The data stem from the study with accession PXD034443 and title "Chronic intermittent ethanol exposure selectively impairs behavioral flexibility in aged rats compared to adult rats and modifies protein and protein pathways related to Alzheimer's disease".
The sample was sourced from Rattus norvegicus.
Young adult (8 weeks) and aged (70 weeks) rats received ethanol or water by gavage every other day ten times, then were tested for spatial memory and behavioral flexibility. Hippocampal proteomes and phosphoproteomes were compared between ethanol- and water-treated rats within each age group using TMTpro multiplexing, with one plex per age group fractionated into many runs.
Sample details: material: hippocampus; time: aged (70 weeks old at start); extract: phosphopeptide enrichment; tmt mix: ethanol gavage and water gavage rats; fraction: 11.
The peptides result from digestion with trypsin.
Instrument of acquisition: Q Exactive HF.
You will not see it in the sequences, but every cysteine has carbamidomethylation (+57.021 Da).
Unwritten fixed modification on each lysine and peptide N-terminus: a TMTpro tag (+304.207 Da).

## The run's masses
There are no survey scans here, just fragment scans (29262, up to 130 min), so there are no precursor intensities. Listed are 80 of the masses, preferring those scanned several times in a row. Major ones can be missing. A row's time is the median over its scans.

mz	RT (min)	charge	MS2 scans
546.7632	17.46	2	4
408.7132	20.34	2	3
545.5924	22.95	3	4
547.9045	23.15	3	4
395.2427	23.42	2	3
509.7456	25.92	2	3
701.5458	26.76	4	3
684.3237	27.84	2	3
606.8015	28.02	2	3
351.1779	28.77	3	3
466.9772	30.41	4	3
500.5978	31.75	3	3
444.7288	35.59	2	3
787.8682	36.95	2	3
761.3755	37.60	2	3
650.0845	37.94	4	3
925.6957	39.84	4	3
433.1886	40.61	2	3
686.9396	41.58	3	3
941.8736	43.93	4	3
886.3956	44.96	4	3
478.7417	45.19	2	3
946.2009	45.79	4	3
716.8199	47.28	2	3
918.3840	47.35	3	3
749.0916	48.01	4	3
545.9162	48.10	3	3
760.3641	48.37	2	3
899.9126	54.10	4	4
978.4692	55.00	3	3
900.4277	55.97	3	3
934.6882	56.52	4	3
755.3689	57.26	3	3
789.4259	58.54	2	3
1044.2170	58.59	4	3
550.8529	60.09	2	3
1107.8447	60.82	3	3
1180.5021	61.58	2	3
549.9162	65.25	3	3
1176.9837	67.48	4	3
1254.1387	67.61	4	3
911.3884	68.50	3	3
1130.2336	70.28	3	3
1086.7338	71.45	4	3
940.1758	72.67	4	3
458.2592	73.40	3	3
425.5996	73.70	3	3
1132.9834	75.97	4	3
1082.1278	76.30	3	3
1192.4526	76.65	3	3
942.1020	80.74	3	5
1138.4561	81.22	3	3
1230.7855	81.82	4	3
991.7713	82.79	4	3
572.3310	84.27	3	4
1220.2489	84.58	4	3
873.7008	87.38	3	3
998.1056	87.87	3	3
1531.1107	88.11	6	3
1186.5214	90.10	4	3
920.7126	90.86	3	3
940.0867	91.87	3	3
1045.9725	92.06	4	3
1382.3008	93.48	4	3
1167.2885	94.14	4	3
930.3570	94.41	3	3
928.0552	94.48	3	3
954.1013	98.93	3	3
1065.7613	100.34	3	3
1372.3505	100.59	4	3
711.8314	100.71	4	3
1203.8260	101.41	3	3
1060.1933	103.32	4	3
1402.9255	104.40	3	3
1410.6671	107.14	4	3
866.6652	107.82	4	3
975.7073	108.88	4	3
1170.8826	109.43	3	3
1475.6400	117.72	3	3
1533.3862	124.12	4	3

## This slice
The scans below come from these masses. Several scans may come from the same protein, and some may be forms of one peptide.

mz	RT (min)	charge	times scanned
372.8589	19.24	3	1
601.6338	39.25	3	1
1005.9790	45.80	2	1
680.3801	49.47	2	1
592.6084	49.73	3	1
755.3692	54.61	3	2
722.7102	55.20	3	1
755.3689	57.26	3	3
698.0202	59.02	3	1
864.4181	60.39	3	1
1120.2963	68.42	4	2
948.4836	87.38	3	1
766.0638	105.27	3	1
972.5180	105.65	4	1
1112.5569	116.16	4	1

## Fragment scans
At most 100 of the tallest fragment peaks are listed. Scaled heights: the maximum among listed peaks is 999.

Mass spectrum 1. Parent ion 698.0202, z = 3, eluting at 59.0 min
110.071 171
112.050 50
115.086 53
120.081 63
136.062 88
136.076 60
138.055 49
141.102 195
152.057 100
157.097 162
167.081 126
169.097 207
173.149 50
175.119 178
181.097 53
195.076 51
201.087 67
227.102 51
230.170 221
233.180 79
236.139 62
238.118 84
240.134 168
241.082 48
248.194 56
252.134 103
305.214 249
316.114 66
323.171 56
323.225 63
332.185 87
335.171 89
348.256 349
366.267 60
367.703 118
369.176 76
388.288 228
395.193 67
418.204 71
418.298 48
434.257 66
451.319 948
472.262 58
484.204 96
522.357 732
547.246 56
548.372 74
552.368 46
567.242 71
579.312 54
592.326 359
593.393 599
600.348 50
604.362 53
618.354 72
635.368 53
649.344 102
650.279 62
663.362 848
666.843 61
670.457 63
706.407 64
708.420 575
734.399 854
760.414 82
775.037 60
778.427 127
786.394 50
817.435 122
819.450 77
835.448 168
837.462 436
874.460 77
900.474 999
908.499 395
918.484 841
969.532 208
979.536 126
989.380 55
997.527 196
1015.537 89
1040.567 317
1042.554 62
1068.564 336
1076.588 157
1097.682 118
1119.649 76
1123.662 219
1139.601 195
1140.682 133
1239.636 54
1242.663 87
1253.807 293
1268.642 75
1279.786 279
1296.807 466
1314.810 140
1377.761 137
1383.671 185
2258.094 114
Suggested sequence: TDAAATT[Phospho]PAAEDAAK
Match confidence: very strong
Not ruled out: none in contention
Peak assignments: 451.319: y1; 522.357: y2; 593.393: y3; 708.420: y4; 837.462: y5; 908.499: y6; 979.536: y7; 1076.588: y8; 592.326: b3; 663.362: b4; 734.399: b5; 835.448: b6; 819.450: y5-H2O; 817.435: b6-H2O; 918.484: b7-H3PO4; 1015.537: b8-H3PO4; 635.368: a4; 706.407: a5; 141.102: int PA-CO; 169.097: int PA; 201.087: int AE; 240.134: int PAA; 316.114: int AED; 369.176: int PAAE; 484.204: int PAAED; 305.214: whole tag

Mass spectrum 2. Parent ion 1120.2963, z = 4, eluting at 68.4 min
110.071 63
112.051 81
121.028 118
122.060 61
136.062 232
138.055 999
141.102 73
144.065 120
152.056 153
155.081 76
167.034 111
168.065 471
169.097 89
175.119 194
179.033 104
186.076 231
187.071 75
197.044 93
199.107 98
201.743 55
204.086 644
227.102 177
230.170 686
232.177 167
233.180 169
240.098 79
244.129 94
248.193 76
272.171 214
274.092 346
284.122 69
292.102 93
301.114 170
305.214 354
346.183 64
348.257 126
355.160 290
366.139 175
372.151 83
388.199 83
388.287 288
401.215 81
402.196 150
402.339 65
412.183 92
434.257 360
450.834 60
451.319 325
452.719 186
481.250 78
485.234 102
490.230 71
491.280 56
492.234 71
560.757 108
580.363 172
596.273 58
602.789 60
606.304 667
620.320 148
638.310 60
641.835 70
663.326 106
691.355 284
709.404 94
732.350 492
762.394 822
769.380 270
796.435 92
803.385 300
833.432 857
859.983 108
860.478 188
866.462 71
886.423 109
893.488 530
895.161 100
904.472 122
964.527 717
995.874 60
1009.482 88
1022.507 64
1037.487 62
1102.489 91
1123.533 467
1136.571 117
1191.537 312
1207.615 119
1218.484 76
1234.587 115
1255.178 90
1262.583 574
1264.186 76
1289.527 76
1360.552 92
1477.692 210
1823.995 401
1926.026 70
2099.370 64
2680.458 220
Suggested sequence: EGDGS[Phospho]ATTDAAPATS[Phospho]PKAEEPSKAGDAPSEEK
Match confidence: strong
Not ruled out: EGDGS[Phospho]ATTDAAPAT[Phospho]SPKAEEPSKAGDAPSEEK, very weak
Peak assignments under the best match: 451.319: y1; 580.363: y2; 709.404: y3; 796.435: y4; 893.488: y5; 964.527: y6; 1136.571: y8; 1207.615: y9; 1823.995: y12; 434.257: b1; 491.280: b2; 606.304: b3; 663.326: b4; 1218.484: b9; 1289.527: b10; 1360.552: b11; 732.350: b5-H3PO4; 803.385: b6-H3PO4; 1191.537: b10-H3PO4; 1262.583: b11-H3PO4; 284.122: int DAP; 355.160: int DAAP; 860.478: int PSKAGD; 305.214: whole tag

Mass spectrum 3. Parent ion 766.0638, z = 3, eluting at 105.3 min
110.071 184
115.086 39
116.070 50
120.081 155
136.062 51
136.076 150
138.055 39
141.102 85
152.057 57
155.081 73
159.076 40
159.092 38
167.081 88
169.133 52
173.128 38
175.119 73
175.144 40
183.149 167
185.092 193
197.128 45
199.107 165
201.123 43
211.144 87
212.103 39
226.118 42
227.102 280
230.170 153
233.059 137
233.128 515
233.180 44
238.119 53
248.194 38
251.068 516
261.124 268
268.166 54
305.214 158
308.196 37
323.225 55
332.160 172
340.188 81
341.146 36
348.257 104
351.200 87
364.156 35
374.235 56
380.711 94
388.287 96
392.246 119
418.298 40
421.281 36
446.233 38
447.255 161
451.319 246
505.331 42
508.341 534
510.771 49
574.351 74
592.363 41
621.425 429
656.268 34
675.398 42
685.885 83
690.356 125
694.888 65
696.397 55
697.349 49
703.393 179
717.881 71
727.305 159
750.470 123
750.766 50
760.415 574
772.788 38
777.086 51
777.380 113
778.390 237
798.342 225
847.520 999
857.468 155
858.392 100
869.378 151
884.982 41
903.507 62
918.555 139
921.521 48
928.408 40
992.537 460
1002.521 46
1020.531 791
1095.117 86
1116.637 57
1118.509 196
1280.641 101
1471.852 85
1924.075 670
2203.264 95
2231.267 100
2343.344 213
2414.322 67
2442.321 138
Suggested sequence: SLS[Phospho]EGPYPYAPELGK
Match confidence: very strong
Not ruled out: none in contention
Peak assignments: 451.319: y1; 508.341: y2; 621.425: y3; 750.470: y4; 847.520: y5; 918.555: y6; 392.246: b1; 505.331: b2; 858.392: b5; 1118.509: b7; 574.351: b3-H3PO4; 703.393: b4-H3PO4; 760.415: b5-H3PO4; 857.468: b6-H3PO4; 1020.531: b7-H3PO4; 1280.641: b9-H3PO4; 332.160: int PYA; 340.188: int PEL; 136.076: immonium Y; 305.214: whole tag

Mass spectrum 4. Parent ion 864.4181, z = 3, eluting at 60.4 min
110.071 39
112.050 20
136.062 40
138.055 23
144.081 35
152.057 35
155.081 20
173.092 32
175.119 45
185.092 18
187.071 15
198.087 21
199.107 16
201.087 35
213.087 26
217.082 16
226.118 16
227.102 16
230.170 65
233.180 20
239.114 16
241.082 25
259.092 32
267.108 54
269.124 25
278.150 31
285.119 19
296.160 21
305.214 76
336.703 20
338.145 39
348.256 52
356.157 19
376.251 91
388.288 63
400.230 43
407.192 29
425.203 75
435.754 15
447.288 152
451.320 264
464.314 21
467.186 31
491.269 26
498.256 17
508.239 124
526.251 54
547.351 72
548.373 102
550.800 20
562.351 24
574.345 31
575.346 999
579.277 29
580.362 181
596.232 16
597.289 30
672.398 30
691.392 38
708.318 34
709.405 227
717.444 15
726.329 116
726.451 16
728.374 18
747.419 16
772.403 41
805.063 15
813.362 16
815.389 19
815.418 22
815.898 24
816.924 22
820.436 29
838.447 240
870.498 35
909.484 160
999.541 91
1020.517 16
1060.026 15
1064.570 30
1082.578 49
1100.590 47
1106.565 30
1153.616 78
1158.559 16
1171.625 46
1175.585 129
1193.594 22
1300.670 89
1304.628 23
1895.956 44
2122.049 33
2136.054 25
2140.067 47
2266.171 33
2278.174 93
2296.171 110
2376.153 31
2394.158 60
Suggested sequence: AAQPPTETAESS[Phospho]QAEEEK
Match confidence: moderate
Not ruled out: AAQPPTETAES[Phospho]SQAEEEK, very weak
Peak assignments under the best match: 451.320: y1; 580.362: y2; 709.405: y3; 838.447: y4; 909.484: y5; 376.251: b1; 447.288: b2; 575.346: b3; 672.398: b4; 870.498: b6; 999.541: b7; 1100.590: b8; 1171.625: b9; 1300.670: b10; 562.351: y2-H2O; 691.392: y3-H2O; 820.436: y4-H2O; 1020.517: y6-NH3; 1106.565: y7-H3PO4; 1193.594: y8-H3PO4; 1082.578: b8-H2O; 1153.616: b9-H2O; 348.256: a1; 547.351: a3; 155.081: int TA-H2O; 173.092: int TA; 199.107: int PT; 201.087: int AE; 217.082: int ES; 226.118: int QP; 241.082: int EE-H2O; 259.092: int EE; 278.150: int PPT-H2O; 296.160: int PPT; 425.203: int PPTE; 526.251: int PPTET; 597.289: int PPTETA; 305.214: whole tag

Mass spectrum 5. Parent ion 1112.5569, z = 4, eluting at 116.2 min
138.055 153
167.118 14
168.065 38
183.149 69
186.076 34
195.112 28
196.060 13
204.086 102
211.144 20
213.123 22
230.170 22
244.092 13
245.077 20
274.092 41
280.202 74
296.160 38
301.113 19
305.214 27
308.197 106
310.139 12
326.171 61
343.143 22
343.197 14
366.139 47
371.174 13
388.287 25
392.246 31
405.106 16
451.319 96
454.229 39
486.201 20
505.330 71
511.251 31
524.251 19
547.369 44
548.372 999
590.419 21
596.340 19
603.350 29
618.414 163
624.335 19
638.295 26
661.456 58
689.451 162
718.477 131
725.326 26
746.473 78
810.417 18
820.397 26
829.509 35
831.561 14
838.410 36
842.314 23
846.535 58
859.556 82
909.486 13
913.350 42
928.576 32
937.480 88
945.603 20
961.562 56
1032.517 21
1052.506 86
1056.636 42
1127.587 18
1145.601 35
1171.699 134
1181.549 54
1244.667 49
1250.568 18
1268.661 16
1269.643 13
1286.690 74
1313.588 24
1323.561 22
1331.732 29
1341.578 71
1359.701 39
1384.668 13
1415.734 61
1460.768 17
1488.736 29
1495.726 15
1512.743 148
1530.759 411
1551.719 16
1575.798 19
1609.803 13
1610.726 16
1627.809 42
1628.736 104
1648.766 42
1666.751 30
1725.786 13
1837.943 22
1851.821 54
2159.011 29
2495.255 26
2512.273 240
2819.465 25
Suggested sequence: SLIAGLS[Phospho]QDDEDPPLPPTPMNSLVDECPLDQGLPK
Match confidence: very strong
Not ruled out: none in contention
Peak assignments: 451.319: y1; 548.372: y2; 661.456: y3; 718.477: y4; 846.535: y5; 961.562: y6; 1171.699: y8; 1331.732: y9; 1460.768: y10; 1575.798: y11; 2512.273: y20; 2819.465: y23; 392.246: b1; 505.330: b2; 618.414: b3; 689.451: b4; 746.473: b5; 859.556: b6; 1269.643: b9; 1384.668: b10; 1628.736: b12; 1725.786: b13; 829.509: y5-NH3; 2495.255: y20-NH3; 928.576: b7-H3PO4; 1056.636: b8-H3PO4; 1286.690: b10-H3PO4; 1415.734: b11-H3PO4; 1530.759: b12-H3PO4; 1610.726: b12-H2O; 1627.809: b13-H3PO4; 1837.943: b15-H3PO4; 590.419: a3; 831.561: a6; 167.118: int PP-CO; 183.149: int PL-CO; 195.112: int PP; 211.144: int PL; 244.092: int QD; 245.077: int DE; 296.160: int PPT; 301.113: int DQG; 308.197: int PPL; 310.139: int DPP; 326.171: int PLD; 343.143: int PMN; 371.174: int CPL; 405.106: int DEC; 454.229: int PLDQ; 486.201: int CPLD; 511.251: int PLDQG; 524.251: int PPTPM; 603.350: int PPLPPT; 624.335: int PLDQGL; 638.295: int PPTPMN; 305.214: whole tag

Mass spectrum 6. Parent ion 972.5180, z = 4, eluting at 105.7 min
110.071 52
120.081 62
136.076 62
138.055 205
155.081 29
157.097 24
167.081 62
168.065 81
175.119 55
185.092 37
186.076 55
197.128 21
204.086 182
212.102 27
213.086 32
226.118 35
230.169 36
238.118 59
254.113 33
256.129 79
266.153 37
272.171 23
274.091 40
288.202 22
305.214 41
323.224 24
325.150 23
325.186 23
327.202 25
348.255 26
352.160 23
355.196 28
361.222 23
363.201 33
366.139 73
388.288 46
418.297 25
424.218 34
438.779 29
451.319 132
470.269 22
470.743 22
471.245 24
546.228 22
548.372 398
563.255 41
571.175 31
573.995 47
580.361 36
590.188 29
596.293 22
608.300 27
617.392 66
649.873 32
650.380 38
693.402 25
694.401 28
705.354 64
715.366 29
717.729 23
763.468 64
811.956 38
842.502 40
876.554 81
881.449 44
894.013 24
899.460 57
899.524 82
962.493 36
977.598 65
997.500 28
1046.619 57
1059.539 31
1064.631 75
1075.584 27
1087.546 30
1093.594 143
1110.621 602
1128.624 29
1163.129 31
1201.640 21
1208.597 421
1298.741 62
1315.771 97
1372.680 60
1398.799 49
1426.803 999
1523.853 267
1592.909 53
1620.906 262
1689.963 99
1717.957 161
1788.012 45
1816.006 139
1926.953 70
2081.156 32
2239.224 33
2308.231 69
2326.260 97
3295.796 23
Suggested sequence: LMTLLTSPHQPPPPPPASASPSAVPNGPQS[Phospho]PK
Match confidence: very strong
Not ruled out: none in contention
Peak assignments: 451.319: y1; 548.372: y2; 715.366: y3; 470.743: y5²⁺; 997.500: y6; 1208.597: y8; 418.297: b1; 650.380: b3; 763.468: b4; 876.554: b5; 977.598: b6; 1064.631: b7; 1298.741: b9; 649.873: b9²⁺; 1426.803: b10; 1523.853: b11; 1620.906: b12; 1717.957: b13; 1163.129: b20²⁺; 617.392: y3-H3PO4; 842.502: y5-H3PO4; 899.524: y6-H3PO4; 1110.621: y8-H3PO4; 596.293: y8-NH3²⁺; 1046.619: b7-H2O; 1075.584: b18-NH3²⁺; 2308.231: b20-NH3; 1398.799: a10; 1592.909: a12; 1689.963: a13; 155.081: int GP; 157.097: int SP-CO; 167.081: int SP-H2O; 185.092: int SP; 197.128: int VP; 212.102: int PN; 226.118: int QP; 238.118: int PAS-H2O; 256.129: int PAS; 355.196: int PSAV; 363.201: int PPPA; 424.218: int PPASA; 110.071: immonium H; 305.214: whole tag; 471.245: y5²⁺ 13C

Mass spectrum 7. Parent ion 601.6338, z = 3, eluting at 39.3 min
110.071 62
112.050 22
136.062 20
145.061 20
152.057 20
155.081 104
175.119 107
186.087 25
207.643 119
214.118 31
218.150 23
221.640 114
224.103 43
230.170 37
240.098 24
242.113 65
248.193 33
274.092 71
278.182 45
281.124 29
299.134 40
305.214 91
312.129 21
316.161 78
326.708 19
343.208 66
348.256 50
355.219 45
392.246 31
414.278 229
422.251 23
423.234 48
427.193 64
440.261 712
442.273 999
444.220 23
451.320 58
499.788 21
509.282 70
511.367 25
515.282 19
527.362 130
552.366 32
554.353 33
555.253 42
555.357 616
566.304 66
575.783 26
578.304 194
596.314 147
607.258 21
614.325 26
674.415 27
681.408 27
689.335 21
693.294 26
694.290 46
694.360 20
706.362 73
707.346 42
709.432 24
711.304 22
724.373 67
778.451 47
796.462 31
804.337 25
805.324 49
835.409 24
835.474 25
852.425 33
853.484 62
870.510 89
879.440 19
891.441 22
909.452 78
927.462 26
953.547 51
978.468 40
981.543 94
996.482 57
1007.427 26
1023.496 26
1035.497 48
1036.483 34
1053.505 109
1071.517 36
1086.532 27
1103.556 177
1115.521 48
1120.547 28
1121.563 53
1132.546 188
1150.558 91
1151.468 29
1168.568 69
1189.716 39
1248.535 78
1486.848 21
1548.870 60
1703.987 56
Suggested sequence: HLPGSGQQSS[Phospho]PPAR
Match confidence: very strong
Not ruled out: none in contention
Peak assignments: 175.119: y1; 343.208: y3; 440.261: y4; 607.258: y5; 694.290: y6; 1007.427: y9; 1248.535: y12; 442.273: b1; 221.640: b1²⁺; 555.357: b2; 278.182: b2²⁺; 326.708: b3²⁺; 709.432: b4; 355.219: b4²⁺; 796.462: b5; 853.484: b6; 981.543: b7; 422.251: y4-H2O; 423.234: y4-NH3; 509.282: y5-H3PO4; 596.314: y6-H3PO4; 724.373: y7-H3PO4; 804.337: y7-H2O; 805.324: y7-NH3; 852.425: y8-H3PO4; 909.452: y9-H3PO4; 996.482: y10-H3PO4; 1053.505: y11-H3PO4; 1150.558: y12-H3PO4; 575.783: y12-H3PO4²⁺; 778.451: b5-H2O; 835.474: b6-H2O; 414.278: a1; 527.362: a2; 953.547: a7; 145.061: int GS; 155.081: int PG; 186.087: int GQ; 224.103: int PGS-H2O; 242.113: int PGS; 299.134: int PGSG; 427.193: int PGSGQ; 555.253: int PGSGQQ; 110.071: immonium H; 305.214: whole tag

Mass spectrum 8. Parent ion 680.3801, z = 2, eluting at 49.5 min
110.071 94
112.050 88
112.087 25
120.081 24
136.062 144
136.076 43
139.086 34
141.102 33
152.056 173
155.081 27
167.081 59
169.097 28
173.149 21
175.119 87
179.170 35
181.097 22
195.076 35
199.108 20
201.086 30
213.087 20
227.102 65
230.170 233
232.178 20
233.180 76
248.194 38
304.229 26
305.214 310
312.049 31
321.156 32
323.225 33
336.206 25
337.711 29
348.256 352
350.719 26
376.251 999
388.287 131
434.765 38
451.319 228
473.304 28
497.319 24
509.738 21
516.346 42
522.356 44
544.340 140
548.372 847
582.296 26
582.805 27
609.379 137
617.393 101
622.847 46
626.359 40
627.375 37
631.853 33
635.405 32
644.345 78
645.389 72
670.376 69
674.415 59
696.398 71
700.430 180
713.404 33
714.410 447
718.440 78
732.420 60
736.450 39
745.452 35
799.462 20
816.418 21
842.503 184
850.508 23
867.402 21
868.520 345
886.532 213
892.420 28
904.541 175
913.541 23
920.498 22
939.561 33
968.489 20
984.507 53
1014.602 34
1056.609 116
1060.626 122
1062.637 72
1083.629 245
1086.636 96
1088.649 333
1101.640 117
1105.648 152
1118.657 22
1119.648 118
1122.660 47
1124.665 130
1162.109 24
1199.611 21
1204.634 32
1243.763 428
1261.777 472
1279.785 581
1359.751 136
Suggested sequence: APATS[Phospho]PK
Match confidence: strong
Not ruled out: none in contention
Peak assignments: 451.319: y1; 548.372: y2; 816.418: y4; 984.507: y6; 376.251: b1; 473.304: b2; 544.340: b3; 645.389: b4; 617.393: y3-H3PO4; 718.440: y4-H3PO4; 886.532: y6-H3PO4; 627.375: b4-H2O; 714.410: b5-H3PO4; 348.256: a1; 516.346: a3; 1359.751: parent; 305.214: whole tag

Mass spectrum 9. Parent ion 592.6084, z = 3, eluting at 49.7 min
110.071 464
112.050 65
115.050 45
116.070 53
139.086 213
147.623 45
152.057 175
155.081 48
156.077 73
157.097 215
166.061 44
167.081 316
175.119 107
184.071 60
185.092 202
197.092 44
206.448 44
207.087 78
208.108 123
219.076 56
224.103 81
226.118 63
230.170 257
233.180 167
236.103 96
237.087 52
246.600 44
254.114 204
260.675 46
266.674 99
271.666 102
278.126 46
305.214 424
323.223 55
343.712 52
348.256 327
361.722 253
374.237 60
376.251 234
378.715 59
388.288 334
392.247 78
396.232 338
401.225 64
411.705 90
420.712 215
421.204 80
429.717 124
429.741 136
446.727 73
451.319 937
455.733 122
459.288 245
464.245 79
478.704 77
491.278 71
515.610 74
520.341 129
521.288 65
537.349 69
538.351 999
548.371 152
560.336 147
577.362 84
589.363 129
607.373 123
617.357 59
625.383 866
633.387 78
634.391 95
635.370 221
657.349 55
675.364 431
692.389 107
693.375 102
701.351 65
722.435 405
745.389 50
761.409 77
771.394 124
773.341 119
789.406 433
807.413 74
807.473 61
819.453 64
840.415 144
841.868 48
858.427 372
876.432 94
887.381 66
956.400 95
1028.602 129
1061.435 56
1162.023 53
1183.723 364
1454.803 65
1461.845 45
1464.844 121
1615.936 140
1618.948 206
Suggested sequence: AT[Phospho]TDNS[Phospho]PSSK
Match confidence: moderate
Not ruled out: ATT[Phospho]DNS[Phospho]PSSK, very weak
Peak assignments under the best match: 451.319: y1; 538.351: y2; 625.383: y3; 722.435: y4; 361.722: y4²⁺; 376.251: b1; 773.341: b4; 887.381: b5; 520.341: y2-H2O; 260.675: y2-H2O²⁺; 607.373: y3-H2O; 396.232: y5-H3PO4²⁺; 459.288: b2-H3PO4; 560.336: b3-H3PO4; 675.364: b4-H3PO4; 789.406: b5-H3PO4; 956.400: b6-H3PO4; 348.256: a1; 305.214: whole tag

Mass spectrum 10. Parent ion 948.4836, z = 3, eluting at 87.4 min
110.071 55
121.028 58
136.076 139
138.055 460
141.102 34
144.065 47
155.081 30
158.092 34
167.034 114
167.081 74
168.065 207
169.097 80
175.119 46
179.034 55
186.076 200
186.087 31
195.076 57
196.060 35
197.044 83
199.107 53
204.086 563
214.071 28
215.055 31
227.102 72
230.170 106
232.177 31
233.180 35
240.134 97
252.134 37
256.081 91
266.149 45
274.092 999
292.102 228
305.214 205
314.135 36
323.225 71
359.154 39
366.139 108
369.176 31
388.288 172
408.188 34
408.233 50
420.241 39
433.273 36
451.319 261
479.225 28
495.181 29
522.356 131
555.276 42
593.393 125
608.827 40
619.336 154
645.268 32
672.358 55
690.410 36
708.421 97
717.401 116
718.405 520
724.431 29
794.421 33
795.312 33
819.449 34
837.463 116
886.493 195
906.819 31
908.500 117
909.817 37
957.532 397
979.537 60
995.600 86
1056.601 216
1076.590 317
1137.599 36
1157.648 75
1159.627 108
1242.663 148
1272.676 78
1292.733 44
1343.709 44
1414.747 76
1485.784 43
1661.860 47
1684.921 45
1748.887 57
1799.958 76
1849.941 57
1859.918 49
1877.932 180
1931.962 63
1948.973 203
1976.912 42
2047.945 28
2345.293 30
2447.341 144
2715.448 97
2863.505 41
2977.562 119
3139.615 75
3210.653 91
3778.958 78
Relative to scan 1, the neutral mass is about 751.39 Da heavier. The peaks in common include that scan's y1, y2, y3, y4, y5, y6, y7 and y8. Shifted by that mass: that scan's b3 to 1343.709 (b11 here), b4 to 1414.747 (b12 here), b5 to 1485.784 (b13 here).
Suggested sequence: QADVPAAVTDAAATT[Phospho]PAAEDAAK
Match confidence: strong
Not ruled out: none in contention
Peak assignments: 451.319: y1; 522.356: y2; 593.393: y3; 708.421: y4; 837.463: y5; 908.500: y6; 979.537: y7; 1076.590: y8; 433.273: b1; 619.336: b3; 718.405: b4; 886.493: b6; 957.532: b7; 1056.601: b8; 1157.648: b9; 1272.676: b10; 1343.709: b11; 1414.747: b12; 1485.784: b13; 690.410: y4-H2O; 819.449: y5-H2O; 1159.627: y9-H3PO4; 240.134: int PAA; 359.154: int TDAA; 369.176: int PAAE; 555.276: int PAAVTD; 305.214: whole tag

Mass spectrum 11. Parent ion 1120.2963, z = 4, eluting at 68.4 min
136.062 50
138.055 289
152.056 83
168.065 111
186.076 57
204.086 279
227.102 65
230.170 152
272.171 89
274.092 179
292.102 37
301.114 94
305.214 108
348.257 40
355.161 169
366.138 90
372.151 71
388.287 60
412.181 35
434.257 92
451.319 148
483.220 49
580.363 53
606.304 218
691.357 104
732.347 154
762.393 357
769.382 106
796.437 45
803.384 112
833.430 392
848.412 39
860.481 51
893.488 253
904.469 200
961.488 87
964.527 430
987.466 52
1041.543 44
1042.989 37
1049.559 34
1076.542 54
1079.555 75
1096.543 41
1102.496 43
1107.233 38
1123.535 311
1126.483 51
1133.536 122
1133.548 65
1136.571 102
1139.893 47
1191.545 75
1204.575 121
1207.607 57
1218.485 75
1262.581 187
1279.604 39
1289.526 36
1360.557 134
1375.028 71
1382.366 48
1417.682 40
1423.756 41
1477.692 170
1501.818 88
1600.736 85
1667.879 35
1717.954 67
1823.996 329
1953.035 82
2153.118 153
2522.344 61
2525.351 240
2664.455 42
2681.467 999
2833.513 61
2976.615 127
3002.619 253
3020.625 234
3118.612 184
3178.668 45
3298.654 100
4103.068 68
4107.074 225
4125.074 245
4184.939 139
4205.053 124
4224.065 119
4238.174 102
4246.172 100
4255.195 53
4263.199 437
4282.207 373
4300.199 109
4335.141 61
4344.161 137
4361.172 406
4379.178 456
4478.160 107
The same precursor as scan 2 and at about the same time. Shared peaks include scan 2's y1, y2, y4, y5, y6, y8, y9 and y12.
Suggested sequence: EGDGS[Phospho]ATTDAAPATS[Phospho]PKAEEPSKAGDAPSEEK
Match confidence: moderate
Not ruled out: EGDGSAT[Phospho]TDAAPATS[Phospho]PKAEEPSKAGDAPSEEK, very weak; EGDGS[Phospho]ATTDAAPAT[Phospho]SPKAEEPSKAGDAPSEEK, very weak
Peak assignments under the best match: 451.319: y1; 580.363: y2; 796.437: y4; 893.488: y5; 964.527: y6; 1079.555: y7; 1136.571: y8; 1207.607: y9; 1823.996: y12; 1953.035: y13; 1041.543: y14²⁺; 2153.118: y15; 3118.612: y21; 434.257: b1; 606.304: b3; 1218.485: b9; 1289.526: b10; 1360.557: b11; 2664.455: y17-H2O; 3020.625: y21-H3PO4; 732.347: b5-H3PO4; 803.384: b6-H3PO4; 1191.545: b10-H3PO4; 1262.581: b11-H3PO4; 4478.160: parent; 355.161: int DAAP; 860.481: int PSKAGD; 305.214: whole tag

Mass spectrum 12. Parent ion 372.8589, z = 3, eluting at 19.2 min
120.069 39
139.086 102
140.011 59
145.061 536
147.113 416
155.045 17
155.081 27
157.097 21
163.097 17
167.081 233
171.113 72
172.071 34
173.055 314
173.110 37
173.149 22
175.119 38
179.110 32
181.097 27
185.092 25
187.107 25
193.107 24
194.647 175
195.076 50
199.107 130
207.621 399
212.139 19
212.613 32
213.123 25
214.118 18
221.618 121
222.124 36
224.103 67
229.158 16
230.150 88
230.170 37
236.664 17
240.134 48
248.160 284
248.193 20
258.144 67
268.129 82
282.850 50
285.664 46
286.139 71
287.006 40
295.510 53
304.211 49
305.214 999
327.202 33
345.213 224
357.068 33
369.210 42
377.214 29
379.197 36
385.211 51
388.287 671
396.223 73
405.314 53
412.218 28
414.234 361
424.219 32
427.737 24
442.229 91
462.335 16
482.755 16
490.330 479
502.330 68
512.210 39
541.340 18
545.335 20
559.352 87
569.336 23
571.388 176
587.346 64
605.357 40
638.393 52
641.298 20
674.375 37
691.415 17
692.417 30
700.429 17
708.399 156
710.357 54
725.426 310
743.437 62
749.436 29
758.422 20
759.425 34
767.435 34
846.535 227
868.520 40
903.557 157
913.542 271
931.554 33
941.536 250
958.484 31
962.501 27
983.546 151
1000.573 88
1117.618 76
Suggested sequence: no confident match

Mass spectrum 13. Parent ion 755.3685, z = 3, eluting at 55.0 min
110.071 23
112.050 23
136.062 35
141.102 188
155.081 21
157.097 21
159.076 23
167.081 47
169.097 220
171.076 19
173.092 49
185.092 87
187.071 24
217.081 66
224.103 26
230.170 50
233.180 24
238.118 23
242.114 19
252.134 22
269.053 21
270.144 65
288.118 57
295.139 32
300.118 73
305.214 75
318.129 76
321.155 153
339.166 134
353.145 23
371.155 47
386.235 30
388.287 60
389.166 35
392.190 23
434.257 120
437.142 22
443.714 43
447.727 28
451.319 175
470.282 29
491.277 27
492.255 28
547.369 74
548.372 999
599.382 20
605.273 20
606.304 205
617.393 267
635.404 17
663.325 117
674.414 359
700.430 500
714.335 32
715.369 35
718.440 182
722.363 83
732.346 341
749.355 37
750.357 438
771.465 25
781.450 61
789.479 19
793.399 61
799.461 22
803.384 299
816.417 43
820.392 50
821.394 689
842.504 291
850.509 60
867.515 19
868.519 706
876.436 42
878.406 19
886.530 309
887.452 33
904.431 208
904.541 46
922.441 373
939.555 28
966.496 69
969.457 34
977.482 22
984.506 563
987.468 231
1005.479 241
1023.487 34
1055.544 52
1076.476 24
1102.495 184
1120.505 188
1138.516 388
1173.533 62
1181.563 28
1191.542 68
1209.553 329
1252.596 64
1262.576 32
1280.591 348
Relative to scan 8, this peptide measures about 904.34 Da heavier. Shared peaks include that scan's y1, y2, y4 and y6. Shifted by that mass: that scan's b1 to 1280.591 (b11 here).
Suggested sequence: EGDGSATTDAAPATS[Phospho]PK
Match confidence: very strong
Not ruled out: none in contention
Peak assignments: 451.319: y1; 548.372: y2; 715.369: y3; 816.417: y4; 887.452: y5; 984.506: y6; 1055.544: y7; 434.257: b1; 491.277: b2; 606.304: b3; 663.325: b4; 750.357: b5; 821.394: b6; 922.441: b7; 1023.487: b8; 1138.516: b9; 1209.553: b10; 1280.591: b11; 617.393: y3-H3PO4; 718.440: y4-H3PO4; 789.479: y5-H3PO4; 886.530: y6-H3PO4; 966.496: y6-H2O; 878.406: y15-H2O²⁺; 732.346: b5-H2O; 803.384: b6-H2O; 904.431: b7-H2O; 1005.479: b8-H2O; 1120.505: b9-H2O; 1191.542: b10-H2O; 1262.576: b11-H2O; 722.363: a5; 793.399: a6; 1181.563: a10; 1252.596: a11; 141.102: int AP-CO; 155.081: int AT-H2O; 159.076: int SA; 169.097: int AP; 173.092: int AT; 187.071: int DA; 217.081: int TD; 252.134: int PAT-H2O; 269.053: int TS[Phospho]; 270.144: int PAT; 288.118: int TDA; 300.118: int TTD-H2O; 318.129: int TTD; 389.166: int ATTD; 437.142: int PATS[Phospho]; 305.214: whole tag

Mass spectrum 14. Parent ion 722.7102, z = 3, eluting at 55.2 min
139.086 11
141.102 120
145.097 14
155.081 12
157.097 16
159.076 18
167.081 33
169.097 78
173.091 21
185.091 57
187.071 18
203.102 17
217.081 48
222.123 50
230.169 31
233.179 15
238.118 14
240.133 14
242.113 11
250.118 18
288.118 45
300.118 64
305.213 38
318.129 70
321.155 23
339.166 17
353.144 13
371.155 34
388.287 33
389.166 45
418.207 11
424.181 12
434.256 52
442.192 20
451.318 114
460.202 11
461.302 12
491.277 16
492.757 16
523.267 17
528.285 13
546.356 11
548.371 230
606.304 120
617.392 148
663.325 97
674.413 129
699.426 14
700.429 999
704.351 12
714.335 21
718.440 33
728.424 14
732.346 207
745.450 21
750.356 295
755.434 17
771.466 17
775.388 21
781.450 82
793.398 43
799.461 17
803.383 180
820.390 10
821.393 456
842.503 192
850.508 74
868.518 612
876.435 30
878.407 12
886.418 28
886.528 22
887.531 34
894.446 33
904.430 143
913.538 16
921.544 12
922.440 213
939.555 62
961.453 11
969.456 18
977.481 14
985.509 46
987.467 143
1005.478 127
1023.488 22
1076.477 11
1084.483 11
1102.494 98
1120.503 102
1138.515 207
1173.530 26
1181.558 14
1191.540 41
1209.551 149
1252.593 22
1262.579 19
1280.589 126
Compared with scan 13, the neutral mass is about 97.97 Da lighter. The peaks in common include that scan's b6, b7, b8, b9, b10, b11, y1 and y2. Moved by the same mass: scan 13's y3 to 617.392, y4 to 718.440, y6 to 886.528.
Suggested sequence: EGDGSATTDAAPATS[Dehydrated]PK
Match confidence: strong
Not ruled out: none in contention
Peak assignments: 451.318: y1; 548.371: y2; 617.392: y3; 718.440: y4; 886.528: y6; 434.256: b1; 491.277: b2; 606.304: b3; 663.325: b4; 750.356: b5; 821.393: b6; 922.440: b7; 1023.488: b8; 1138.515: b9; 1209.551: b10; 1280.589: b11; 700.429: y4-H2O; 771.466: y5-H2O; 868.518: y6-H2O; 939.555: y7-H2O; 732.346: b5-H2O; 803.383: b6-H2O; 904.430: b7-H2O; 1005.478: b8-H2O; 1120.503: b9-H2O; 1191.540: b10-H2O; 1262.579: b11-H2O; 793.398: a6; 894.446: a7; 1181.558: a10; 1252.593: a11; 139.086: int S[Dehydrated]P-CO; 141.102: int AP-CO; 145.097: int AT-CO; 155.081: int AT-H2O; 159.076: int SA; 167.081: int S[Dehydrated]P; 169.097: int AP; 173.091: int AT; 185.091: int TT-H2O; 187.071: int DA; 203.102: int TT; 217.081: int TD; 240.133: int AAP; 242.113: int ATS[Dehydrated]; 288.118: int TDA; 300.118: int TTD-H2O; 318.129: int TTD; 339.166: int PATS[Dehydrated]; 389.166: int ATTD; 305.213: whole tag

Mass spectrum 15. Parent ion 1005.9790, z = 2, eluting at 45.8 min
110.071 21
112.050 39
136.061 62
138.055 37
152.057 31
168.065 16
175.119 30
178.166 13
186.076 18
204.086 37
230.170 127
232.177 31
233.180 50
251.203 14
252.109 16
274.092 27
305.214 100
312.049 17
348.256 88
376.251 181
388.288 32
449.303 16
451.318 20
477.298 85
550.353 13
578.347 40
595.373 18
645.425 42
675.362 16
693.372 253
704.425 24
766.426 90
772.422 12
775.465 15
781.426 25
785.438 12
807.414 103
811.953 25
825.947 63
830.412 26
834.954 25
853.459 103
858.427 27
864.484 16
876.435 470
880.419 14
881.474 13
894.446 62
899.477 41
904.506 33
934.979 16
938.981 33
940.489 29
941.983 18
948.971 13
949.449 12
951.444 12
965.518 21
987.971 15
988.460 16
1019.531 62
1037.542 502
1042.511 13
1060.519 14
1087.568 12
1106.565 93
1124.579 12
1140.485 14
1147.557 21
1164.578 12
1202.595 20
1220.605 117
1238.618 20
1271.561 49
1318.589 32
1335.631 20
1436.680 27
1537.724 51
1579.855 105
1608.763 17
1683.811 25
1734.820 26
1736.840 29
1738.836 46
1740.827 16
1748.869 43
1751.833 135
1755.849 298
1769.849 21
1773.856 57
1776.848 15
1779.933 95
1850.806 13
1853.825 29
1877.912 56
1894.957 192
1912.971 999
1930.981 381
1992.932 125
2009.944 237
Suggested sequence: ATTDNS[Phospho]PSSKAED
Match confidence: very strong
Not ruled out: none in contention
Peak assignments: 766.426: y4; 853.459: y5; 940.489: y6; 1037.542: y7; 1318.589: y9; 376.251: b1; 477.298: b2; 578.347: b3; 693.372: b4; 807.414: b5; 1748.869: b11; 1877.912: b12; 1019.531: y7-H2O; 1106.565: y8-H3PO4; 1220.605: y9-H3PO4; 1335.631: y10-H3PO4; 1436.680: y11-H3PO4; 1537.724: y12-H3PO4; 675.362: b4-H2O; 876.435: b6-H3PO4; 1060.519: b8-H3PO4; 1140.485: b8-H2O; 1147.557: b9-H3PO4; 1579.855: b10-H3PO4; 830.412: b10-H2O²⁺; 825.947: b11-H3PO4²⁺; 1779.933: b12-H3PO4; 348.256: a1; 449.303: a2; 550.353: a3; 704.425: int PSSK; 775.465: int PSSKA; 904.506: int PSSKAE; 305.214: whole tag

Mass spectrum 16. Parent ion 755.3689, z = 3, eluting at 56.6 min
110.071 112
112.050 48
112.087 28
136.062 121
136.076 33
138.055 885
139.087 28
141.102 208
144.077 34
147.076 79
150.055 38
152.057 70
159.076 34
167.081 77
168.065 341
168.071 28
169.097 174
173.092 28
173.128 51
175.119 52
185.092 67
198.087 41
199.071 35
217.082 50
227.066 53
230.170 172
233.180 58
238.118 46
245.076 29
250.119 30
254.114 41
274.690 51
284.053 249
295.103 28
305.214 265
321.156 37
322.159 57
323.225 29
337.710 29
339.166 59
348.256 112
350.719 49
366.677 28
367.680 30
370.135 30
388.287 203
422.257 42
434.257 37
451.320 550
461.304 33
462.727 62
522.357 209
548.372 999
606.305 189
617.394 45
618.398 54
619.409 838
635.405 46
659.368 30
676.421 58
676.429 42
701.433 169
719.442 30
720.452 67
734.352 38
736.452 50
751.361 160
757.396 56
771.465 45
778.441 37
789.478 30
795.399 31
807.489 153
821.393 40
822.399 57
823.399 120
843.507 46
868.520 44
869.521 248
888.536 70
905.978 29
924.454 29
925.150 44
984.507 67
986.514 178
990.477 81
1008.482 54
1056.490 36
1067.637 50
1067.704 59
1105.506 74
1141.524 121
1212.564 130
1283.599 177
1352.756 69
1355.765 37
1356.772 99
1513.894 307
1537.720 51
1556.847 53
Same precursor as scan 13, but 2 min later. A modification may sit on another residue here, which would move the fragments between the two sites. Shared peaks include scan 13's b1, b3, y1 and y2.
Suggested sequence: EGDGS[Phospho]ATTDAAPATSPK
Match confidence: weak
Not ruled out: EGDGSAT[Phospho]TDAAPATSPK, very weak; EGDGSATT[Phospho]DAAPATSPK, very weak
Peak assignments under the best match: 451.320: y1; 548.372: y2; 274.690: y2²⁺; 635.405: y3; 736.452: y4; 807.489: y5; 434.257: b1; 606.305: b3; 617.394: y3-H2O; 789.478: y5-H2O; 821.393: y14-NH3²⁺; 305.214: whole tag

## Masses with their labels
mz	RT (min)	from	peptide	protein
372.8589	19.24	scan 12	unknown	-
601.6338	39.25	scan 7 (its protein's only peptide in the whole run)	HLPGSGQQSS[Phospho]PPAR	Tns2 (rests on one peptide)
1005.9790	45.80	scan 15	ATTDNS[Phospho]PSSKAED	Gap43
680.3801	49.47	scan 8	APATS[Phospho]PK	Gap43
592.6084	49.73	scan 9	AT[Phospho]TDNS[Phospho]PSSK (site uncertain)	Gap43
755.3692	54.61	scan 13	EGDGSATTDAAPATS[Phospho]PK	Gap43
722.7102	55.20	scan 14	EGDGSATTDAAPATS[Dehydrated]PK	Gap43
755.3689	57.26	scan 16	EGDGS[Phospho]ATTDAAPATSPK (site uncertain)	Gap43
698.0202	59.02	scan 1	TDAAATT[Phospho]PAAEDAAK	Gap43
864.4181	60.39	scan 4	AAQPPTETAESS[Phospho]QAEEEK (site uncertain)	Gap43
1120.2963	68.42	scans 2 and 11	EGDGS[Phospho]ATTDAAPATS[Phospho]PKAEEPSKAGDAPSEEK (site uncertain)	Gap43
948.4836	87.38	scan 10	QADVPAAVTDAAATT[Phospho]PAAEDAAK	Gap43
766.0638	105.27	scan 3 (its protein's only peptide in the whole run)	SLS[Phospho]EGPYPYAPELGK	Tns2 (rests on one peptide)
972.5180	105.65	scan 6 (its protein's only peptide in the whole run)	LMTLLTSPHQPPPPPPASASPSAVPNGPQS[Phospho]PK	Fnbp1 (rests on one peptide)
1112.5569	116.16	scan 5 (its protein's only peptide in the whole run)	SLIAGLS[Phospho]QDDEDPPLPPTPMNSLVDECPLDQGLPK	Prune1 (rests on one peptide)

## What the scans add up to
- Scans 1, 2, 4, 8, 9, 10, 11, 13, 14, 15 and 16: 8 peptides of Neuromodulin (Gap43, P07936). These scans cover residues 82-113, 137-149 and 158-198 of its 226 residues.
- Scans 3 and 7: 2 peptides of Tensin 2 (Tns2, A0A8I6AQ81). These scans cover residues 700-714 and 1132-1145 of its 1454 residues.